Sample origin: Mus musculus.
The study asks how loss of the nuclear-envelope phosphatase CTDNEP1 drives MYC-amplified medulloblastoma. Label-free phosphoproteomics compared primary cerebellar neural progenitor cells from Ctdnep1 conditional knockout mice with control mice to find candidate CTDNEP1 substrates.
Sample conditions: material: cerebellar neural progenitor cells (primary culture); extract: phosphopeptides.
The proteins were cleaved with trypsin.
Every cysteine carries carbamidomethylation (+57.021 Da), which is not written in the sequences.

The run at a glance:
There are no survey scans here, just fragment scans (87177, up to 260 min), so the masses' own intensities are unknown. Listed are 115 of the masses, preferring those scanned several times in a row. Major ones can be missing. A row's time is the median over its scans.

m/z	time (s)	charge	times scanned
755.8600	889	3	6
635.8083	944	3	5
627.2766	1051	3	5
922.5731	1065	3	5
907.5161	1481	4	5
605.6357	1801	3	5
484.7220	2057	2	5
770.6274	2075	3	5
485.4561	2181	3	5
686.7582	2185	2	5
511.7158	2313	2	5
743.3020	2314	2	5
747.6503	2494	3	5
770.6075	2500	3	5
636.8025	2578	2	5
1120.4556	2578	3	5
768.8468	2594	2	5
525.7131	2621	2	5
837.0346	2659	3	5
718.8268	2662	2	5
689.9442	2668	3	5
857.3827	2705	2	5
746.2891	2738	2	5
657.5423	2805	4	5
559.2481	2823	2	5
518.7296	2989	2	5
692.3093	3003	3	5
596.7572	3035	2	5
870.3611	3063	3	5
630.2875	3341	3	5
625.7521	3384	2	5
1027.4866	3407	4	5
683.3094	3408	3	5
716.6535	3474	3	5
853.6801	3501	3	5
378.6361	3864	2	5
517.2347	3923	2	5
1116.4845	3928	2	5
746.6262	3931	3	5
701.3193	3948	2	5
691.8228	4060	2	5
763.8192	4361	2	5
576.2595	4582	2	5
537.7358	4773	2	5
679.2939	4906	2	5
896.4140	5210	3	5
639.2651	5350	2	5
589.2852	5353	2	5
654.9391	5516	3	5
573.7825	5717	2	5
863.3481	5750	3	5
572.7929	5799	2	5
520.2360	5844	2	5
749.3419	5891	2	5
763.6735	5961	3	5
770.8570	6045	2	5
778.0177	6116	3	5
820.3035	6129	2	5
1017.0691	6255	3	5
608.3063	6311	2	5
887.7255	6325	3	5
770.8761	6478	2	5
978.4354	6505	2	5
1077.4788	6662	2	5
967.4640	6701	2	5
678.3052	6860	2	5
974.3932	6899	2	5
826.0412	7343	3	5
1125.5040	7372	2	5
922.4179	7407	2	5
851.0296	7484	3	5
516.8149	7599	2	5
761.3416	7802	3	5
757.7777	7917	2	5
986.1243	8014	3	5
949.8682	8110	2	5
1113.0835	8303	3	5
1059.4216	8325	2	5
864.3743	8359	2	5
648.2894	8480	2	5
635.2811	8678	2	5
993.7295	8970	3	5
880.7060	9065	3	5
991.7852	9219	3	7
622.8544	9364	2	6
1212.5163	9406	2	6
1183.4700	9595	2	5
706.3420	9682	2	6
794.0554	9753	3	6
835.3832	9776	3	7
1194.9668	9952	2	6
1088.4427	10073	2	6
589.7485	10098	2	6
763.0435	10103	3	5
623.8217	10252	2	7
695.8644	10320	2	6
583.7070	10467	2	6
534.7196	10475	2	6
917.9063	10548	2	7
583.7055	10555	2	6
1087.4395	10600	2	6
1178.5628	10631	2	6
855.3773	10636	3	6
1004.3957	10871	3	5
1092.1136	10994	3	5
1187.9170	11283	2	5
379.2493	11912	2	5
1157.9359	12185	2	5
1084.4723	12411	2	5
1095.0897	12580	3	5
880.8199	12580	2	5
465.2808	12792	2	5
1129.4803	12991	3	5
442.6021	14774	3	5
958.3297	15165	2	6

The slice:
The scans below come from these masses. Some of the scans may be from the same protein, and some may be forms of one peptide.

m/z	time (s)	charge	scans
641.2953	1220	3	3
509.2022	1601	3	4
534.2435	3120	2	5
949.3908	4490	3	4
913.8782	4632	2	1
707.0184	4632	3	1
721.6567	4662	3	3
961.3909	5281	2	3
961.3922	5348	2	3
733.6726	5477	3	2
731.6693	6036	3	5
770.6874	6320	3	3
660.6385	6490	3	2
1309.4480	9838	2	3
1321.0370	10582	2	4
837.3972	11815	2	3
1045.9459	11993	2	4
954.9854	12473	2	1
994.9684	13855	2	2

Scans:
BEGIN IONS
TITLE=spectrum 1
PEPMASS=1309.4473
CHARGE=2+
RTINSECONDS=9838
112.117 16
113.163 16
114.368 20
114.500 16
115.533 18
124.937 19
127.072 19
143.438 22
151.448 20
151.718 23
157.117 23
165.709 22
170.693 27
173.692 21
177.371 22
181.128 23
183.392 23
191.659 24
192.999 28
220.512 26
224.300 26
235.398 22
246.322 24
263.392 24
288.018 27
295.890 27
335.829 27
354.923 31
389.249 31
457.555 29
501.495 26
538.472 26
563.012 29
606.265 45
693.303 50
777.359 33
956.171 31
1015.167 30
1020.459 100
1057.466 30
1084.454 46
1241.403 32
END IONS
Sequence: GVDFES[+79.9663]DEDDDDDPFM[+15.9949]SSSCPR (tentative, 60%)
Source protein: Double-strand break repair protein MRE11 (Mre11, Q61216), if the peptide is right
Fragment matches: y5 606.265; y6 693.303; y9-CH4SO 1020.459; y9 1084.454

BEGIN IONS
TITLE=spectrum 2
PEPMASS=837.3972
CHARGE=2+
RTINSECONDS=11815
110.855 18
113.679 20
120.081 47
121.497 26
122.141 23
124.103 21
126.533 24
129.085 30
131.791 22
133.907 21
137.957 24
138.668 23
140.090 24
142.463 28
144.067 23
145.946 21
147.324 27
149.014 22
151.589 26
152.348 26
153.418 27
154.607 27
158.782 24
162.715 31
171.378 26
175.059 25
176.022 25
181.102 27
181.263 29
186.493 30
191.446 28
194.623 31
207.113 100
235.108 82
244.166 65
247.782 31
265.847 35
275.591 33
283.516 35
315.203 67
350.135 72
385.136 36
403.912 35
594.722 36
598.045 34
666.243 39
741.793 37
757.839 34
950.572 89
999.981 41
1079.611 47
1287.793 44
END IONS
Sequence: SFDFEGSLS[+79.9663]PVIAPK (fair, 75%) or SFDFEGS[+79.9663]LSPVIAPK (speculative, 15%)
The doubt is over which residue is modified.
Source protein: Anaphase-promoting complex subunit 1 (Anapc1, P53995)
Fragment matches (top candidate): F immonium 120.081; a2 207.113; b2 235.108; y2 244.166; y3 315.203; b3 350.135; y10-H3PO4 950.572; y11-H3PO4 1079.611

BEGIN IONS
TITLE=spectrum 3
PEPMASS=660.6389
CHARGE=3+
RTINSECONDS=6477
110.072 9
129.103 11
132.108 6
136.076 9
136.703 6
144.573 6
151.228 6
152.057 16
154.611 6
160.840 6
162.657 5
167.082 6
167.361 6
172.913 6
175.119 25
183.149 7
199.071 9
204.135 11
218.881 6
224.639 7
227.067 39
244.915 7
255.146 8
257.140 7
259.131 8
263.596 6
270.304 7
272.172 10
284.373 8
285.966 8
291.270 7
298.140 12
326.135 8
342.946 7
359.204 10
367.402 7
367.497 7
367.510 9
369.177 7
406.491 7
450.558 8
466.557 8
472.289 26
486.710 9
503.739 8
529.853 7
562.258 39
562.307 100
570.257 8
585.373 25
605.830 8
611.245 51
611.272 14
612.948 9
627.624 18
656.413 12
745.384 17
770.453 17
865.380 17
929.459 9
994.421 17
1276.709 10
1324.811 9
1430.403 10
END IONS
Sequence: SGQSFHGNS[+79.9663]EVNAILSPR (tentative, 40%) or SGQS[+79.9663]FHGNSEVNAILSPR (speculative, 30%) or S[+79.9663]GQSFHGNSEVNAILSPR (speculative, 15%)
The doubt is over which residue is modified.
Source protein: Pumilio homolog 2 (Pum2, Q80U58)
Fragment matches (top candidate): H immonium 110.072; y1 175.119; y2-NH3 255.146; y2 272.172; y3 359.204; y4 472.289; y5 585.373; y6 656.413; y7 770.453

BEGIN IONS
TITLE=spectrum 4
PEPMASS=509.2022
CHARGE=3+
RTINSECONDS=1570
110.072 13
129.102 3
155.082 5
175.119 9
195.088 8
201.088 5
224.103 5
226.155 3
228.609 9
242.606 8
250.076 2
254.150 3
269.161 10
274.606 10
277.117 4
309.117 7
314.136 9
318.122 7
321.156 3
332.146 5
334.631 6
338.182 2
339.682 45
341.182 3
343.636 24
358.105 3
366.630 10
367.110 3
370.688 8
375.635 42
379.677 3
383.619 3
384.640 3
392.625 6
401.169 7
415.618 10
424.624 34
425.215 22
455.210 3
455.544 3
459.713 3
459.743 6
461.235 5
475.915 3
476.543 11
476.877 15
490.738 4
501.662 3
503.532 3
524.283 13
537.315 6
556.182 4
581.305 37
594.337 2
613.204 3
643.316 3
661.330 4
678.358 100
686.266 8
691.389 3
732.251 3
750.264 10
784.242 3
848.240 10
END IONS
Sequence: not identified

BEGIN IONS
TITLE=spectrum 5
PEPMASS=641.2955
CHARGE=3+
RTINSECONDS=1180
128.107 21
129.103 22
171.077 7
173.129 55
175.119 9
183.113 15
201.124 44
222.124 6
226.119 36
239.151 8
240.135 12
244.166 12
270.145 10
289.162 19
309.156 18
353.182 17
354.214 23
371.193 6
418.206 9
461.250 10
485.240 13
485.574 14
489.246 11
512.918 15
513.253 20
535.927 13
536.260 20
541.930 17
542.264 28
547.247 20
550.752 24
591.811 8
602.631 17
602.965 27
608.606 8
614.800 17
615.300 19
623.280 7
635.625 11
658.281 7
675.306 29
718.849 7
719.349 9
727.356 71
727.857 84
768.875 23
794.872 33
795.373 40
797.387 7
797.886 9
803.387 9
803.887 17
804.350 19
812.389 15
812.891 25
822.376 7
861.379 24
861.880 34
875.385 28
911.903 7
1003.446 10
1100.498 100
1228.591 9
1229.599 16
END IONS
Sequence: VTST[+79.9663]PQKPQAEQEENR (good, 95%)
Source protein: Anaphase-promoting complex subunit 1 (Anapc1, P53995)
Fragment matches: a2 173.129; y1 175.119; b2-H2O 183.113; b2 201.124; int. PQ 226.119; b3-H2O 270.145; y2 289.162; int. PQK 354.214; b4-H3PO4 371.193; y3 418.206; y4 547.247; y9++ 550.752; y10++ 614.800; y10++ isotope 615.300; precursor-NH3+++ 635.625; y5-NH3 658.281; y5 675.306; y12-NH3++ 718.849; y12-NH3++ isotope 719.349; y12++ 727.356; y12++ isotope 727.857; y13-H3PO4++ 768.875; y6 804.350; y14-H3PO4++ 812.389; y14-H3PO4++ isotope 812.891; b7 822.376; y14++ 861.379; y14++ isotope 861.880; y7 875.385; y15++ 911.903; y8 1003.446; y9 1100.498; y10 1228.591

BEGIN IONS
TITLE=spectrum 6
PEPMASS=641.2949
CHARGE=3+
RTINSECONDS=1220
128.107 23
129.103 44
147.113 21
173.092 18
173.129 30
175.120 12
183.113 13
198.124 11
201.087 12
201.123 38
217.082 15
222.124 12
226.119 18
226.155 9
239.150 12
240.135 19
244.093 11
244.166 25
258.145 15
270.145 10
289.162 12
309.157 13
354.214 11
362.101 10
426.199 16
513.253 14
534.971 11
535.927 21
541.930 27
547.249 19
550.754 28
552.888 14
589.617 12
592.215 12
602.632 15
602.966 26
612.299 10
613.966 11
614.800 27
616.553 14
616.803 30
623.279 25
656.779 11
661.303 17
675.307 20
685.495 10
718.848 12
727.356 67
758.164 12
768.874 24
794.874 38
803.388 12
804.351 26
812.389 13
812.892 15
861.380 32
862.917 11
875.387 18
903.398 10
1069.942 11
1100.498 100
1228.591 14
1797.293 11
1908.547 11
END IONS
Same precursor as scan 5. Recurring here: scan 5's y6, y7, y9, y9++, y10, y10++, y12++ and y14++.
Sequence: VTST[+79.9663]PQKPQAEQEENR (good, 95%)
Source protein: Anaphase-promoting complex subunit 1 (Anapc1, P53995)
Fragment matches: int. AE-CO 173.092; a2 173.129; y1 175.120; b2-H2O 183.113; int. PQ-CO 198.124; int. AE 201.087; b2 201.123; int. PQ 226.119; int. KP 226.155; int. EN 244.093; b3-H2O 270.145; y2 289.162; int. PQK 354.214; int. PQAE 426.199; y4 547.249; y9++ 550.754; y10++ 614.800; y5 675.307; y12-NH3++ 718.848; y12++ 727.356; y13-H3PO4++ 768.874; y6 804.351; y14-H3PO4++ 812.389; y14-H3PO4++ isotope 812.892; y14++ 861.380; y15-H3PO4++ 862.917; y7 875.387; y15-NH3++ 903.398; y9 1100.498; y10 1228.591

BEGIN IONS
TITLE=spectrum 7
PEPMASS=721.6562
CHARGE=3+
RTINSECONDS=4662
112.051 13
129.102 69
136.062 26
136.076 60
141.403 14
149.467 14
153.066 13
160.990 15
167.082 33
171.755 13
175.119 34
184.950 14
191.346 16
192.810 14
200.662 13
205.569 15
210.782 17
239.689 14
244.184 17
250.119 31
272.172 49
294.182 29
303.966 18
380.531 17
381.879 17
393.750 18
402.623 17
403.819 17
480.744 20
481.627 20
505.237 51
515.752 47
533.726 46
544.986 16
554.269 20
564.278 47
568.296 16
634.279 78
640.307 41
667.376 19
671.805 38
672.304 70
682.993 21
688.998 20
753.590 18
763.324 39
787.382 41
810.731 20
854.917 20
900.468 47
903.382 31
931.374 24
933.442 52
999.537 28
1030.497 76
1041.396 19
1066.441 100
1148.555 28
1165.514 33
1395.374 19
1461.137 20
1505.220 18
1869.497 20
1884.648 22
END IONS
Sequence: LKTEEGEIVYS[+79.9663]AEESENR (good, 90%)
Source protein: Heterogeneous nuclear ribonucleoprotein L-like (Hnrnpll, Q921F4)
Fragment matches: Y immonium 136.076; y1 175.119; y4 505.237; y9-H3PO4++ 533.726; y5 634.279; precursor-H3PO4+++ 688.998; y6 763.324; b7 787.382; b8 900.468; y8-H3PO4 903.382; b9 999.537; y9-H3PO4 1066.441; y10-H3PO4 1165.514

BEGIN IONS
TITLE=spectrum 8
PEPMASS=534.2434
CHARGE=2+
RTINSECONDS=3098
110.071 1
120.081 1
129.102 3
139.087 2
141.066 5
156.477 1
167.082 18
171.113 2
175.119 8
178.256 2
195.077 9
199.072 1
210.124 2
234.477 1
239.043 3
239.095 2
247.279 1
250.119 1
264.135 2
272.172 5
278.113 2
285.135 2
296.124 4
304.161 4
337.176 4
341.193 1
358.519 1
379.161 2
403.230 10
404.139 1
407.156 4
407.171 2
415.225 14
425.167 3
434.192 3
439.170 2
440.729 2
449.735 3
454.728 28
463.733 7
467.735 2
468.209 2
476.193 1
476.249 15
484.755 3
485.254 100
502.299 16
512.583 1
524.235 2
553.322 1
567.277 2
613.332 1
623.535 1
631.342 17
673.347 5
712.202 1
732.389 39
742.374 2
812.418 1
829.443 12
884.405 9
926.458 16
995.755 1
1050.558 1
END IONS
Sequence: AS[+79.9663]PTEVVER (firm, 99%)
Source protein: Pumilio homolog 2 (Pum2, Q80U58)
Fragment matches: b2-H3PO4 141.066; y1 175.119; b2 239.043; y2 304.161; y3 403.230; y7++ 415.225; y8-H3PO4++ 449.735; b5-H3PO4 468.209; precursor-H3PO4++ 485.254; y4 502.299; b6-H3PO4 567.277; y5-H2O 613.332; y5 631.342; y6 732.389; y7-NH3 812.418; y7 829.443

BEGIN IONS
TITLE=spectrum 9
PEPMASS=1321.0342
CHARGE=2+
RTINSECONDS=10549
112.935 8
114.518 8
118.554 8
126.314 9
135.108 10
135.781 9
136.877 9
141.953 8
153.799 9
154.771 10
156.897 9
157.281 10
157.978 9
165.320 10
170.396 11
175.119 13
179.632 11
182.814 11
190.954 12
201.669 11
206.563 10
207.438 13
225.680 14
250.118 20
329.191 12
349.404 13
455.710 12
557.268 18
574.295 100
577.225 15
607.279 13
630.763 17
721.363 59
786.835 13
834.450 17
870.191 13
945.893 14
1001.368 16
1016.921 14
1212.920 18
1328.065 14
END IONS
Sequence: NYSETIEVDDS[+79.9663]DEDDIFPTNSR (tentative, 40%) or NYSET[+79.9663]IEVDDSDEDDIFPTNSR (speculative, 10%) or NYS[+79.9663]ETIEVDDSDEDDIFPTNSR (speculative, 5%)
The doubt is over which residue is modified.
Source protein: Double-strand break repair protein MRE11 (Mre11, Q61216), if the peptide is right
Fragment matches (top candidate): y1 175.119; a2 250.118; y5-NH3 557.268; y5 574.295; b5-H2O 577.225; y6 721.363; y7 834.450

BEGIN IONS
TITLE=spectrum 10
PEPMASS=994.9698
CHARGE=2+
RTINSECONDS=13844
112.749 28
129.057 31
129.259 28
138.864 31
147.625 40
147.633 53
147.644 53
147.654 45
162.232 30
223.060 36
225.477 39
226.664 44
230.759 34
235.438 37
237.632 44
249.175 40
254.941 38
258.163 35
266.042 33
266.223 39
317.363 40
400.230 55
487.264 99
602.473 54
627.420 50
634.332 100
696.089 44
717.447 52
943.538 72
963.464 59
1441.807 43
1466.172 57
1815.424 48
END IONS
Sequence: GLS[+79.9663]LGSAVNS[+79.9663]PVLFSPAGR (speculative, 30%) or GLSLGS[+79.9663]AVNS[+79.9663]PVLFSPAGR (speculative, 20%) or GLS[+79.9663]LGS[+79.9663]AVNSPVLFSPAGR (speculative, 10%)
The doubt is over which residue is modified.
Source protein: Nuclear pore complex protein Nup133 (Nup133, Q8R0G9), if the peptide is right
Fragment matches (top candidate): y4 400.230; y5 487.264; y6 634.332; y9 943.538

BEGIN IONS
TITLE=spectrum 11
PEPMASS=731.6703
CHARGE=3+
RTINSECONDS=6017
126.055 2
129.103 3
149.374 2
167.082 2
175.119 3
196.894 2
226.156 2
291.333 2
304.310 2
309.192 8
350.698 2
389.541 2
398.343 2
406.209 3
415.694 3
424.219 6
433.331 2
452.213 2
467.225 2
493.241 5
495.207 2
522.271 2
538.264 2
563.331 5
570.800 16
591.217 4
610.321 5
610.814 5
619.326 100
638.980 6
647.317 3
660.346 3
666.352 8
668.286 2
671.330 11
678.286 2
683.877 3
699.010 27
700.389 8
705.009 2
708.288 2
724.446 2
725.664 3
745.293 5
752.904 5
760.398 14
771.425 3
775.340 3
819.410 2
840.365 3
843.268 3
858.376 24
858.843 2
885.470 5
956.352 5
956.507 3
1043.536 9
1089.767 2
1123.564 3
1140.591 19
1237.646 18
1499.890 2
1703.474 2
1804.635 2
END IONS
Sequence: T[+79.9663]PKDS[+79.9663]PGIPPSANAHQLFR (firm, 99%)
Source protein: Ribosomal protein S6 kinase alpha-3 (Rps6ka3, P18654)
Fragment matches: y1 175.119; int. PK 226.156; b3-H3PO4 309.192; y5++ 350.698; b4-H3PO4 424.219; int. PPSAN 467.225; y9++ 522.271; int. PPSANA 538.264; y4 563.331; y10++ 570.800; b5-H3PO4 591.217; y11-H2O++ 610.321; y11-NH3++ 610.814; y11++ 619.326; y17+++ 638.980; y18+++ 671.330; precursor-H3PO4+++ 699.010; y5 700.389; precursor-H2O+++ 725.664; b7-H3PO4 745.293; y14++ 752.904; y6 771.425; b7 843.268; b8-H3PO4 858.376; y7 885.470; b8 956.352; y8 956.507; y9 1043.536; y10-NH3 1123.564; y10 1140.591; y11 1237.646

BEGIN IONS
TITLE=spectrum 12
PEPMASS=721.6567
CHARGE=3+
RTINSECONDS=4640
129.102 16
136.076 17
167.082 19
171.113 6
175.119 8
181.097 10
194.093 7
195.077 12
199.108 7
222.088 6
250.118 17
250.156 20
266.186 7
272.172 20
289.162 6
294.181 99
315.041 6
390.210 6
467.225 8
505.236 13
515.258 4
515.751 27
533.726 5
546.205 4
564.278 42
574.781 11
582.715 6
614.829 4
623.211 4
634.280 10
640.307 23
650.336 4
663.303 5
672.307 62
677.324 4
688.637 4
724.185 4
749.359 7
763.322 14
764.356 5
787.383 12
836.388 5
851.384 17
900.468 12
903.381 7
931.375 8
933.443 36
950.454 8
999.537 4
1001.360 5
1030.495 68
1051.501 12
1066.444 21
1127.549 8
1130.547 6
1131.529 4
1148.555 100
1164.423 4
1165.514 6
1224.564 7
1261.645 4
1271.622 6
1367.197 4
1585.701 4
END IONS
The same precursor as scan 7 and at about the same time. The peaks in common include scan 7's b7, b8, b9, y1, y4, y5 and y6.
Sequence: LKTEEGEIVYS[+79.9663]AEESENR (firm, 99%)
Source protein: Heterogeneous nuclear ribonucleoprotein L-like (Hnrnpll, Q921F4)
Fragment matches: Y immonium 136.076; y1 175.119; y2 289.162; y4 505.236; y9-H3PO4++ 533.726; y9++ 582.715; y5 634.280; y6 763.322; b7 787.383; b8 900.468; y8-H3PO4 903.381; b9 999.537; y8 1001.360; y9-H3PO4 1066.444; y9 1164.423; y10-H3PO4 1165.514

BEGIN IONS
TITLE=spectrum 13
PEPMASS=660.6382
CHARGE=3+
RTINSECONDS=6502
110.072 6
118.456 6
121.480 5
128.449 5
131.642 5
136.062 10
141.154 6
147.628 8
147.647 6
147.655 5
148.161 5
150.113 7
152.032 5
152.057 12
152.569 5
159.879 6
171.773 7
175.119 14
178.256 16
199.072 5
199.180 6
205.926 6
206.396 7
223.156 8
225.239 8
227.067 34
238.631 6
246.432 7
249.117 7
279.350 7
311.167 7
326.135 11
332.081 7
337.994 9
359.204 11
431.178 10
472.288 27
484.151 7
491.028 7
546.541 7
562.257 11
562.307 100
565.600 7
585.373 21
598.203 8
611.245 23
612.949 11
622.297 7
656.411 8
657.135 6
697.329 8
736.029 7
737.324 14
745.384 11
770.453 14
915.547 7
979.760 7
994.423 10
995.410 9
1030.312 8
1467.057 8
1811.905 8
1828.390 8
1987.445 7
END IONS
Sequence: SGQSFHGNS[+79.9663]EVNAILSPR (tentative, 45%) or SGQS[+79.9663]FHGNSEVNAILSPR (speculative, 30%) or S[+79.9663]GQSFHGNSEVNAILSPR (speculative, 15%)
The doubt is over which residue is modified.
Source protein: Pumilio homolog 2 (Pum2, Q80U58)
Fragment matches (top candidate): H immonium 110.072; y1 175.119; y3 359.204; y4 472.288; y5 585.373; y6 656.411; y7 770.453

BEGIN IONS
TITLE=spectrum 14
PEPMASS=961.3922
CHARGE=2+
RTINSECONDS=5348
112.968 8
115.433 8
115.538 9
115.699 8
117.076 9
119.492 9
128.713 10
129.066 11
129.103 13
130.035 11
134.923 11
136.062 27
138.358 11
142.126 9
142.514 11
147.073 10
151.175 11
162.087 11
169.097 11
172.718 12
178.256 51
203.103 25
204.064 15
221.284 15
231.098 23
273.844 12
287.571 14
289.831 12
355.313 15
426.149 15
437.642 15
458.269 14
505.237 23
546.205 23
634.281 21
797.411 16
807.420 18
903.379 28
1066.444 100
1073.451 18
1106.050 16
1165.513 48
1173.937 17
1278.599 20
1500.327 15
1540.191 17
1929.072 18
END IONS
Against scan 7, the neutral mass is about 241.18 Da lighter. The peaks in common include that scan's y4 and y5. Moved by the same mass: that scan's b7 to 546.205 (b5 here).
Sequence: TEEGEIVYS[+79.9663]AEESENR (good, 90%)
Source protein: Heterogeneous nuclear ribonucleoprotein L-like (Hnrnpll, Q921F4)
Fragment matches: a2 203.103; b2 231.098; y4 505.237; b5 546.205; y5 634.281; y8-H3PO4 903.379; y9-H3PO4 1066.444; y10-H3PO4 1165.513; y11-H3PO4 1278.599

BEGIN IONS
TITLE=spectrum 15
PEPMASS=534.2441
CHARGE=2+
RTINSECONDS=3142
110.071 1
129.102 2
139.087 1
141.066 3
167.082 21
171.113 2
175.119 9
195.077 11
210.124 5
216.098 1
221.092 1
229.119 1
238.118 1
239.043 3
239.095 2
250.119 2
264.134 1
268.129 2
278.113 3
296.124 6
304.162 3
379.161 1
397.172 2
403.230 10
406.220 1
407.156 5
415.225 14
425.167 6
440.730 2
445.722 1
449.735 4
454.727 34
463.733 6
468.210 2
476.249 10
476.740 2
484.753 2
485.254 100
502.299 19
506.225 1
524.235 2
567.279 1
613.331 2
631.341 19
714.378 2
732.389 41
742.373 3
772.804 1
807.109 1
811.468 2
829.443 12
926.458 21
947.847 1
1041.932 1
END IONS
The same precursor as scan 8. The peaks in common include that scan's y1, y2, y3, y4, y5, y6, y7 and y7++.
Sequence: AS[+79.9663]PTEVVER (firm, 99%)
Source protein: Pumilio homolog 2 (Pum2, Q80U58)
Fragment matches: b2-H3PO4 141.066; y1 175.119; int. EV 229.119; b3-H3PO4 238.118; b2 239.043; y2 304.162; y3 403.230; y7-H2O++ 406.220; y7++ 415.225; y8-H3PO4++ 449.735; b5-H3PO4 468.210; precursor-H3PO4++ 485.254; y4 502.299; b6-H3PO4 567.279; y5-H2O 613.331; y5 631.341; y6-H2O 714.378; y6 732.389; y7 829.443

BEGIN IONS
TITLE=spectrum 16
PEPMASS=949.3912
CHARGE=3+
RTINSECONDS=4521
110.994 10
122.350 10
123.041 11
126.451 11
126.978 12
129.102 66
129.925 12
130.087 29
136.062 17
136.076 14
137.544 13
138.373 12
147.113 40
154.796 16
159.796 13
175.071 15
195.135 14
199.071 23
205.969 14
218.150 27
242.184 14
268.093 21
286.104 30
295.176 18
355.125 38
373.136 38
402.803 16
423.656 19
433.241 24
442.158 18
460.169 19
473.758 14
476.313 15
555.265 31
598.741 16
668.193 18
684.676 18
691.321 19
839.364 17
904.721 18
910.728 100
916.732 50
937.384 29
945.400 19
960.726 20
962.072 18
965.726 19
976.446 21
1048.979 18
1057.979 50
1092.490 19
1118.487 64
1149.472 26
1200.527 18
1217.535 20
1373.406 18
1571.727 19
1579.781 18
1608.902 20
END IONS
Sequence: [+42.0106]-SSSSSSS[+79.9663]PKEETYEEDREFESQAK (tentative, 50%) or [+42.0106]-SS[+79.9663]SSSSSPKEETYEEDREFESQAK (speculative, 10%) or [+42.0106]-SSS[+79.9663]SSSSPKEETYEEDREFESQAK (speculative, 10%) or [+42.0106]-S[+79.9663]SSSSSSPKEETYEEDREFESQAK (speculative, 10%)
The doubt is over which residue is modified.
Source protein: Heterogeneous nuclear ribonucleoprotein L-like (Hnrnpll, Q921F4), if the peptide is right
Fragment matches (top candidate): y1-H2O 129.102; y1-NH3 130.087; Y immonium 136.076; y1 147.113; b2-H2O 199.071; y2 218.150; b3-H2O 286.104; b4-H2O 373.136; y4 433.241; b5-H2O 460.169; y9++ 555.265; precursor-H3PO4+++ 916.732; y15++ 945.400; y17-H2O++ 1048.979; y17++ 1057.979; y9-NH3 1092.490

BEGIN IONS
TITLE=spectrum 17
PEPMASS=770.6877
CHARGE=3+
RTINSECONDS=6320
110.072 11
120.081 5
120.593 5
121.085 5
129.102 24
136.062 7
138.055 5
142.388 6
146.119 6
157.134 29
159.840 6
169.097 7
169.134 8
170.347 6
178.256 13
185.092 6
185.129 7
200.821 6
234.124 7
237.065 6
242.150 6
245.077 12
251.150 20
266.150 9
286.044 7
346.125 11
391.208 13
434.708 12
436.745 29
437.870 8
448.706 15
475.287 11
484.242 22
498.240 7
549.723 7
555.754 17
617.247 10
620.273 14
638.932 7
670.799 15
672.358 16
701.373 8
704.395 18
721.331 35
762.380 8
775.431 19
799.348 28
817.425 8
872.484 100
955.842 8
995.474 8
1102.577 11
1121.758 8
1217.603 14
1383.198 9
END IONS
Sequence: LHS[+79.9663]AQLS[+79.9663]PVDETPATQSQLK (firm, 99%)
Source protein: Centromere protein U (Cenpu, Q8C4M7)
Fragment matches: H immonium 110.072; y1-H2O 129.102; int. PA 169.097; int. QL 242.150; int. DE 245.077; b2 251.150; int. DET 346.125; b4-H3PO4 391.208; y8++ 436.745; b8-H3PO4++ 448.706; y4 475.287; b9-H3PO4++ 498.240; b10-H3PO4++ 555.754; b5 617.247; b11-H3PO4++ 620.273; b12-H3PO4++ 670.799; y6 704.395; y7 775.431; b7-H3PO4 799.348; y8 872.484; b9-H3PO4 995.474; y10 1102.577; y11 1217.603

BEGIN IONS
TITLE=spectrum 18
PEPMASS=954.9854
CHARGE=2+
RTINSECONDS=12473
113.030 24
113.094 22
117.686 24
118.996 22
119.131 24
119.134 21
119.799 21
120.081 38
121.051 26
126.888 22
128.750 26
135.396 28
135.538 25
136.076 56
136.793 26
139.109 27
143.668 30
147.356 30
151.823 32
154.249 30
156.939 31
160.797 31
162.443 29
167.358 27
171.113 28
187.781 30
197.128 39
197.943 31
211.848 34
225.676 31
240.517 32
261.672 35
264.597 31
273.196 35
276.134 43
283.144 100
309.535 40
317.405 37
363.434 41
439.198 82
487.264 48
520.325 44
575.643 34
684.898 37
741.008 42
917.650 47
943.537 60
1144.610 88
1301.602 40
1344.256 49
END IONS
Sequence: GLSLGS[+79.9663]AVNSPVLFSPAGR (speculative, 30%) or GLS[+79.9663]LGSAVNSPVLFSPAGR (speculative, 30%)
The doubt is over which residue is modified.
Source protein: Nuclear pore complex protein Nup133 (Nup133, Q8R0G9), if the peptide is right
Fragment matches (top candidate): F immonium 120.081; b2 171.113; y5 487.264; y9 943.537; y11 1144.610

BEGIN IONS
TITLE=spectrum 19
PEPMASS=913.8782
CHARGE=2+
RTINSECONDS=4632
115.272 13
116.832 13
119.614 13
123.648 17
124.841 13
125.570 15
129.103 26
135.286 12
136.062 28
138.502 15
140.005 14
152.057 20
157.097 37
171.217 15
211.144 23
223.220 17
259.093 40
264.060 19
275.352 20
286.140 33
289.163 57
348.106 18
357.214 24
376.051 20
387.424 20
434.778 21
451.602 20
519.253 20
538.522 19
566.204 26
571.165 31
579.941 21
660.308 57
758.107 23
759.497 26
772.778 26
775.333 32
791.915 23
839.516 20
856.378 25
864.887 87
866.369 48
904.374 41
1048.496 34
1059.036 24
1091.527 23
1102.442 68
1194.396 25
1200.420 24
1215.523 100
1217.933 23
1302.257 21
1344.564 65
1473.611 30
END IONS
Sequence: VGVEELS[+79.9663]EEDQNENR (firm, 99%)
Source protein: Sodium/hydrogen exchanger 7 (Slc9a7, Q8BLV3)
Fragment matches: a2 129.103; b2 157.097; int. EE 259.093; int. GVE 286.140; y2 289.163; y5 660.308; y6 775.333; precursor-H3PO4++ 864.887; y7 904.374; y9-H3PO4 1102.442; y9 1200.420; y10-H3PO4 1215.523; y11-H3PO4 1344.564; y12-H3PO4 1473.611

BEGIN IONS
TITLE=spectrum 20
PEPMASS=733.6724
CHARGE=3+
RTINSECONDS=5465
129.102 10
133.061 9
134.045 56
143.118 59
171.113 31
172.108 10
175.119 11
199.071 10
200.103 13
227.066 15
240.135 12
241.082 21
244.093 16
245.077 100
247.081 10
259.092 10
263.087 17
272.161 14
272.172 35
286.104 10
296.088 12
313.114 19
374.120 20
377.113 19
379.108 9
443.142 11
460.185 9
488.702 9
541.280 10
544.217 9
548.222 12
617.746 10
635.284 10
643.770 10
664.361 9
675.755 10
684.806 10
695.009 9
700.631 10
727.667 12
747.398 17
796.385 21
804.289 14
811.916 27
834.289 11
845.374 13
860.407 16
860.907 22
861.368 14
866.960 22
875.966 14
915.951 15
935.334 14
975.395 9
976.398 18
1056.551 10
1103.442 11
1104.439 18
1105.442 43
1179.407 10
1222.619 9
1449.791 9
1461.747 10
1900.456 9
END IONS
Sequence: QAAPAAPS[+79.9663]PPERPAEPVT[+79.9663]PR (good, 90%)
Source protein: Centromere protein U (Cenpu, Q8C4M7)
Fragment matches: a2 172.108; y1 175.119; b2 200.103; y2 272.172; y12-H3PO4++ 664.361; precursor-H2O+++ 727.667; y14-H3PO4++ 796.385; y14++ 845.374; y17-H3PO4++ 915.951

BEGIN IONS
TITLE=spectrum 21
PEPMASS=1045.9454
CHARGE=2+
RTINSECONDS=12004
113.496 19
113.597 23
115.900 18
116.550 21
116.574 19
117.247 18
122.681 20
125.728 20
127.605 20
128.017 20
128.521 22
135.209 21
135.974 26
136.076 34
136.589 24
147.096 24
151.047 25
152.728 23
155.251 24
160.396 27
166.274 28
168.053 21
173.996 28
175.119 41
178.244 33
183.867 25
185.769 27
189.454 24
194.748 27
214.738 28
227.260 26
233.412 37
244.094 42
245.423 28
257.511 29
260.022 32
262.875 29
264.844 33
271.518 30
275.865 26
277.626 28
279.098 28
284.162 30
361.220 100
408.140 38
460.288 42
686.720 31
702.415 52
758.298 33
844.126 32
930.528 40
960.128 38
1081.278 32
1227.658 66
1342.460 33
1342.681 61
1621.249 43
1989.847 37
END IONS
Sequence: YDENEDLS[+79.9663]DVEEIVSVR (firm, 99%)
Source protein: Lysine-specific demethylase 2B (Kdm2b, Q6P1G2)
Fragment matches: Y immonium 136.076; y1 175.119; b2 279.098; y3 361.220; b3 408.140; y4 460.288; y6 702.415; y8 930.528; y11-H3PO4 1227.658; y12-H3PO4 1342.681

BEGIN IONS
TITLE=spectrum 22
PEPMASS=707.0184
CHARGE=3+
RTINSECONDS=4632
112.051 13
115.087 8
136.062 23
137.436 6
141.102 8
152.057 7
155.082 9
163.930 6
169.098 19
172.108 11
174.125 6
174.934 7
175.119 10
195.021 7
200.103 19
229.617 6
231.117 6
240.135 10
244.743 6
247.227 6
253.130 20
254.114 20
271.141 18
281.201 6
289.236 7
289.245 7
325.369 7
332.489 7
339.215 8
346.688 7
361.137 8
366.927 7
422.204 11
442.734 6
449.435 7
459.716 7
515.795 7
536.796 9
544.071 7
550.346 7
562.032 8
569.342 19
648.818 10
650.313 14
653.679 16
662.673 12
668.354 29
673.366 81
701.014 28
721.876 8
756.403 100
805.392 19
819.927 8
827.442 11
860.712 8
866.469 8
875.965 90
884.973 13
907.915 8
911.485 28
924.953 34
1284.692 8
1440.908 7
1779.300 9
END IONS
Compared with scan 20, this peptide measures about 79.96 Da lighter. Shared peaks include scan 20's b2 and y1. Moved by the same mass, divided by the ion's charge: that scan's y14++ to 805.392.
Sequence: QAAPAAPS[+79.9663]PPERPAEPVTPR (good, 90%)
Source protein: Centromere protein U (Cenpu, Q8C4M7)
Fragment matches: int. AP-CO 141.102; int. AP 169.098; a2 172.108; y1 175.119; b2 200.103; int. AAP 240.135; b3-H2O 253.130; b3-NH3 254.114; b3 271.141; b5-NH3 422.204; y5 569.342; y12++ 673.366; precursor-H2O+++ 701.014; y14-H3PO4++ 756.403; y14++ 805.392; y16-H3PO4++ 827.442; y8 866.469; y17-H3PO4++ 875.965; y18-H3PO4++ 911.485; y17++ 924.953

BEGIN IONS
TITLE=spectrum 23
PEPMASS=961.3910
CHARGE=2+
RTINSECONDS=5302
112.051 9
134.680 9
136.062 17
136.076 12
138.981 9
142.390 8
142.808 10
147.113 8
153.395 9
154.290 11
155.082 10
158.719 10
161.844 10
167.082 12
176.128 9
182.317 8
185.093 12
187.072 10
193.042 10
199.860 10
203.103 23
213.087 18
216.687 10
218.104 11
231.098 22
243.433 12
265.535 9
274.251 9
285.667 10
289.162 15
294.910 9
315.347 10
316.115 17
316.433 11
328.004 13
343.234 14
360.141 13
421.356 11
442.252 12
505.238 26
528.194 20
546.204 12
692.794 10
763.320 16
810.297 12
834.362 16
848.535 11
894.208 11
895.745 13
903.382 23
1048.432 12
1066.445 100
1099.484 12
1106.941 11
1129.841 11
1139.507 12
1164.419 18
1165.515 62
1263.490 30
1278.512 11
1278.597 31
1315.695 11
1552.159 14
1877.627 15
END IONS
Same precursor as scan 14. The peaks in common include that scan's b2, b5 and y4.
Sequence: TEEGEIVYS[+79.9663]AEESENR (firm, 99%)
Source protein: Heterogeneous nuclear ribonucleoprotein L-like (Hnrnpll, Q921F4)
Fragment matches: Y immonium 136.076; int. EG 187.072; a2 203.103; b2-H2O 213.087; b2 231.098; y2 289.162; int. EEG 316.115; b3 360.141; y4 505.238; b5-H2O 528.194; b5 546.204; y6 763.320; y7 834.362; y8-H3PO4 903.382; y9-H3PO4 1066.445; y9 1164.419; y10-H3PO4 1165.515; y10 1263.490; y11-H3PO4 1278.597

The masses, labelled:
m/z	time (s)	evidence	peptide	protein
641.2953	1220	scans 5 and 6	VTST[+79.9663]PQKPQAEQEENR	Anapc1
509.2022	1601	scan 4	unknown	-
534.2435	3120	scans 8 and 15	AS[+79.9663]PTEVVER	Pum2
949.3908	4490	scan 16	[+42.0106]-SSSSSSS[+79.9663]PKEETYEEDREFESQAK (only a guess)	Hnrnpll, if the peptide is right
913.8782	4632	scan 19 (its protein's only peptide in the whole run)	VGVEELS[+79.9663]EEDQNENR	Slc9a7 (rests on one peptide)
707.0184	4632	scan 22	QAAPAAPS[+79.9663]PPERPAEPVTPR	Cenpu
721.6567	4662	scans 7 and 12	LKTEEGEIVYS[+79.9663]AEESENR	Hnrnpll
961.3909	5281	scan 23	TEEGEIVYS[+79.9663]AEESENR	Hnrnpll
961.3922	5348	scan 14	TEEGEIVYS[+79.9663]AEESENR	Hnrnpll
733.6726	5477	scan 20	QAAPAAPS[+79.9663]PPERPAEPVT[+79.9663]PR	Cenpu
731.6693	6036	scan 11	T[+79.9663]PKDS[+79.9663]PGIPPSANAHQLFR	Rps6ka3
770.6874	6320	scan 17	LHS[+79.9663]AQLS[+79.9663]PVDETPATQSQLK	Cenpu
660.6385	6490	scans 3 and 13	SGQSFHGNS[+79.9663]EVNAILSPR (site uncertain)	Pum2
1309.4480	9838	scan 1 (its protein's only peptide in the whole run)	GVDFES[+79.9663]DEDDDDDPFM[+15.9949]SSSCPR (uncertain)	Mre11, if the peptide is right (rests on one peptide)
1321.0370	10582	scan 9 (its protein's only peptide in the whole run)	NYSETIEVDDS[+79.9663]DEDDIFPTNSR (only a guess)	Mre11, if the peptide is right (rests on one peptide)
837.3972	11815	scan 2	SFDFEGSLS[+79.9663]PVIAPK (site uncertain)	Anapc1
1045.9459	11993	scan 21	YDENEDLS[+79.9663]DVEEIVSVR	Kdm2b
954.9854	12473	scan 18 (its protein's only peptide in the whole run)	GLSLGS[+79.9663]AVNSPVLFSPAGR (only a guess)	Nup133, if the peptide is right (rests on one peptide)
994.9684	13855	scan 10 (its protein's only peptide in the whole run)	GLS[+79.9663]LGSAVNS[+79.9663]PVLFSPAGR (only a guess)	Nup133, if the peptide is right (rests on one peptide)

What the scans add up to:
- Scans 2, 5 and 6: 2 peptides of Anaphase-promoting complex subunit 1 (Anapc1, P53995). These scans cover residues 680-694 and 899-914 of its 1944 residues.
- Scans 3, 8, 13 and 15: 2 peptides of Pumilio homolog 2 (Pum2, Q80U58). These scans cover residues 67-84 and 180-188 of its 1066 residues.
- Scans 7, 12, 14 and 23: 2 peptides of Heterogeneous nuclear ribonucleoprotein L-like (Hnrnpll, Q921F4). These scans cover residues 27-44 of its 591 residues. Scan 16 may belong here too.
- Scans 17, 20 and 22: 2 peptides of Centromere protein U (Cenpu, Q8C4M7). These scans cover residues 157-176 and 180-199 of its 410 residues.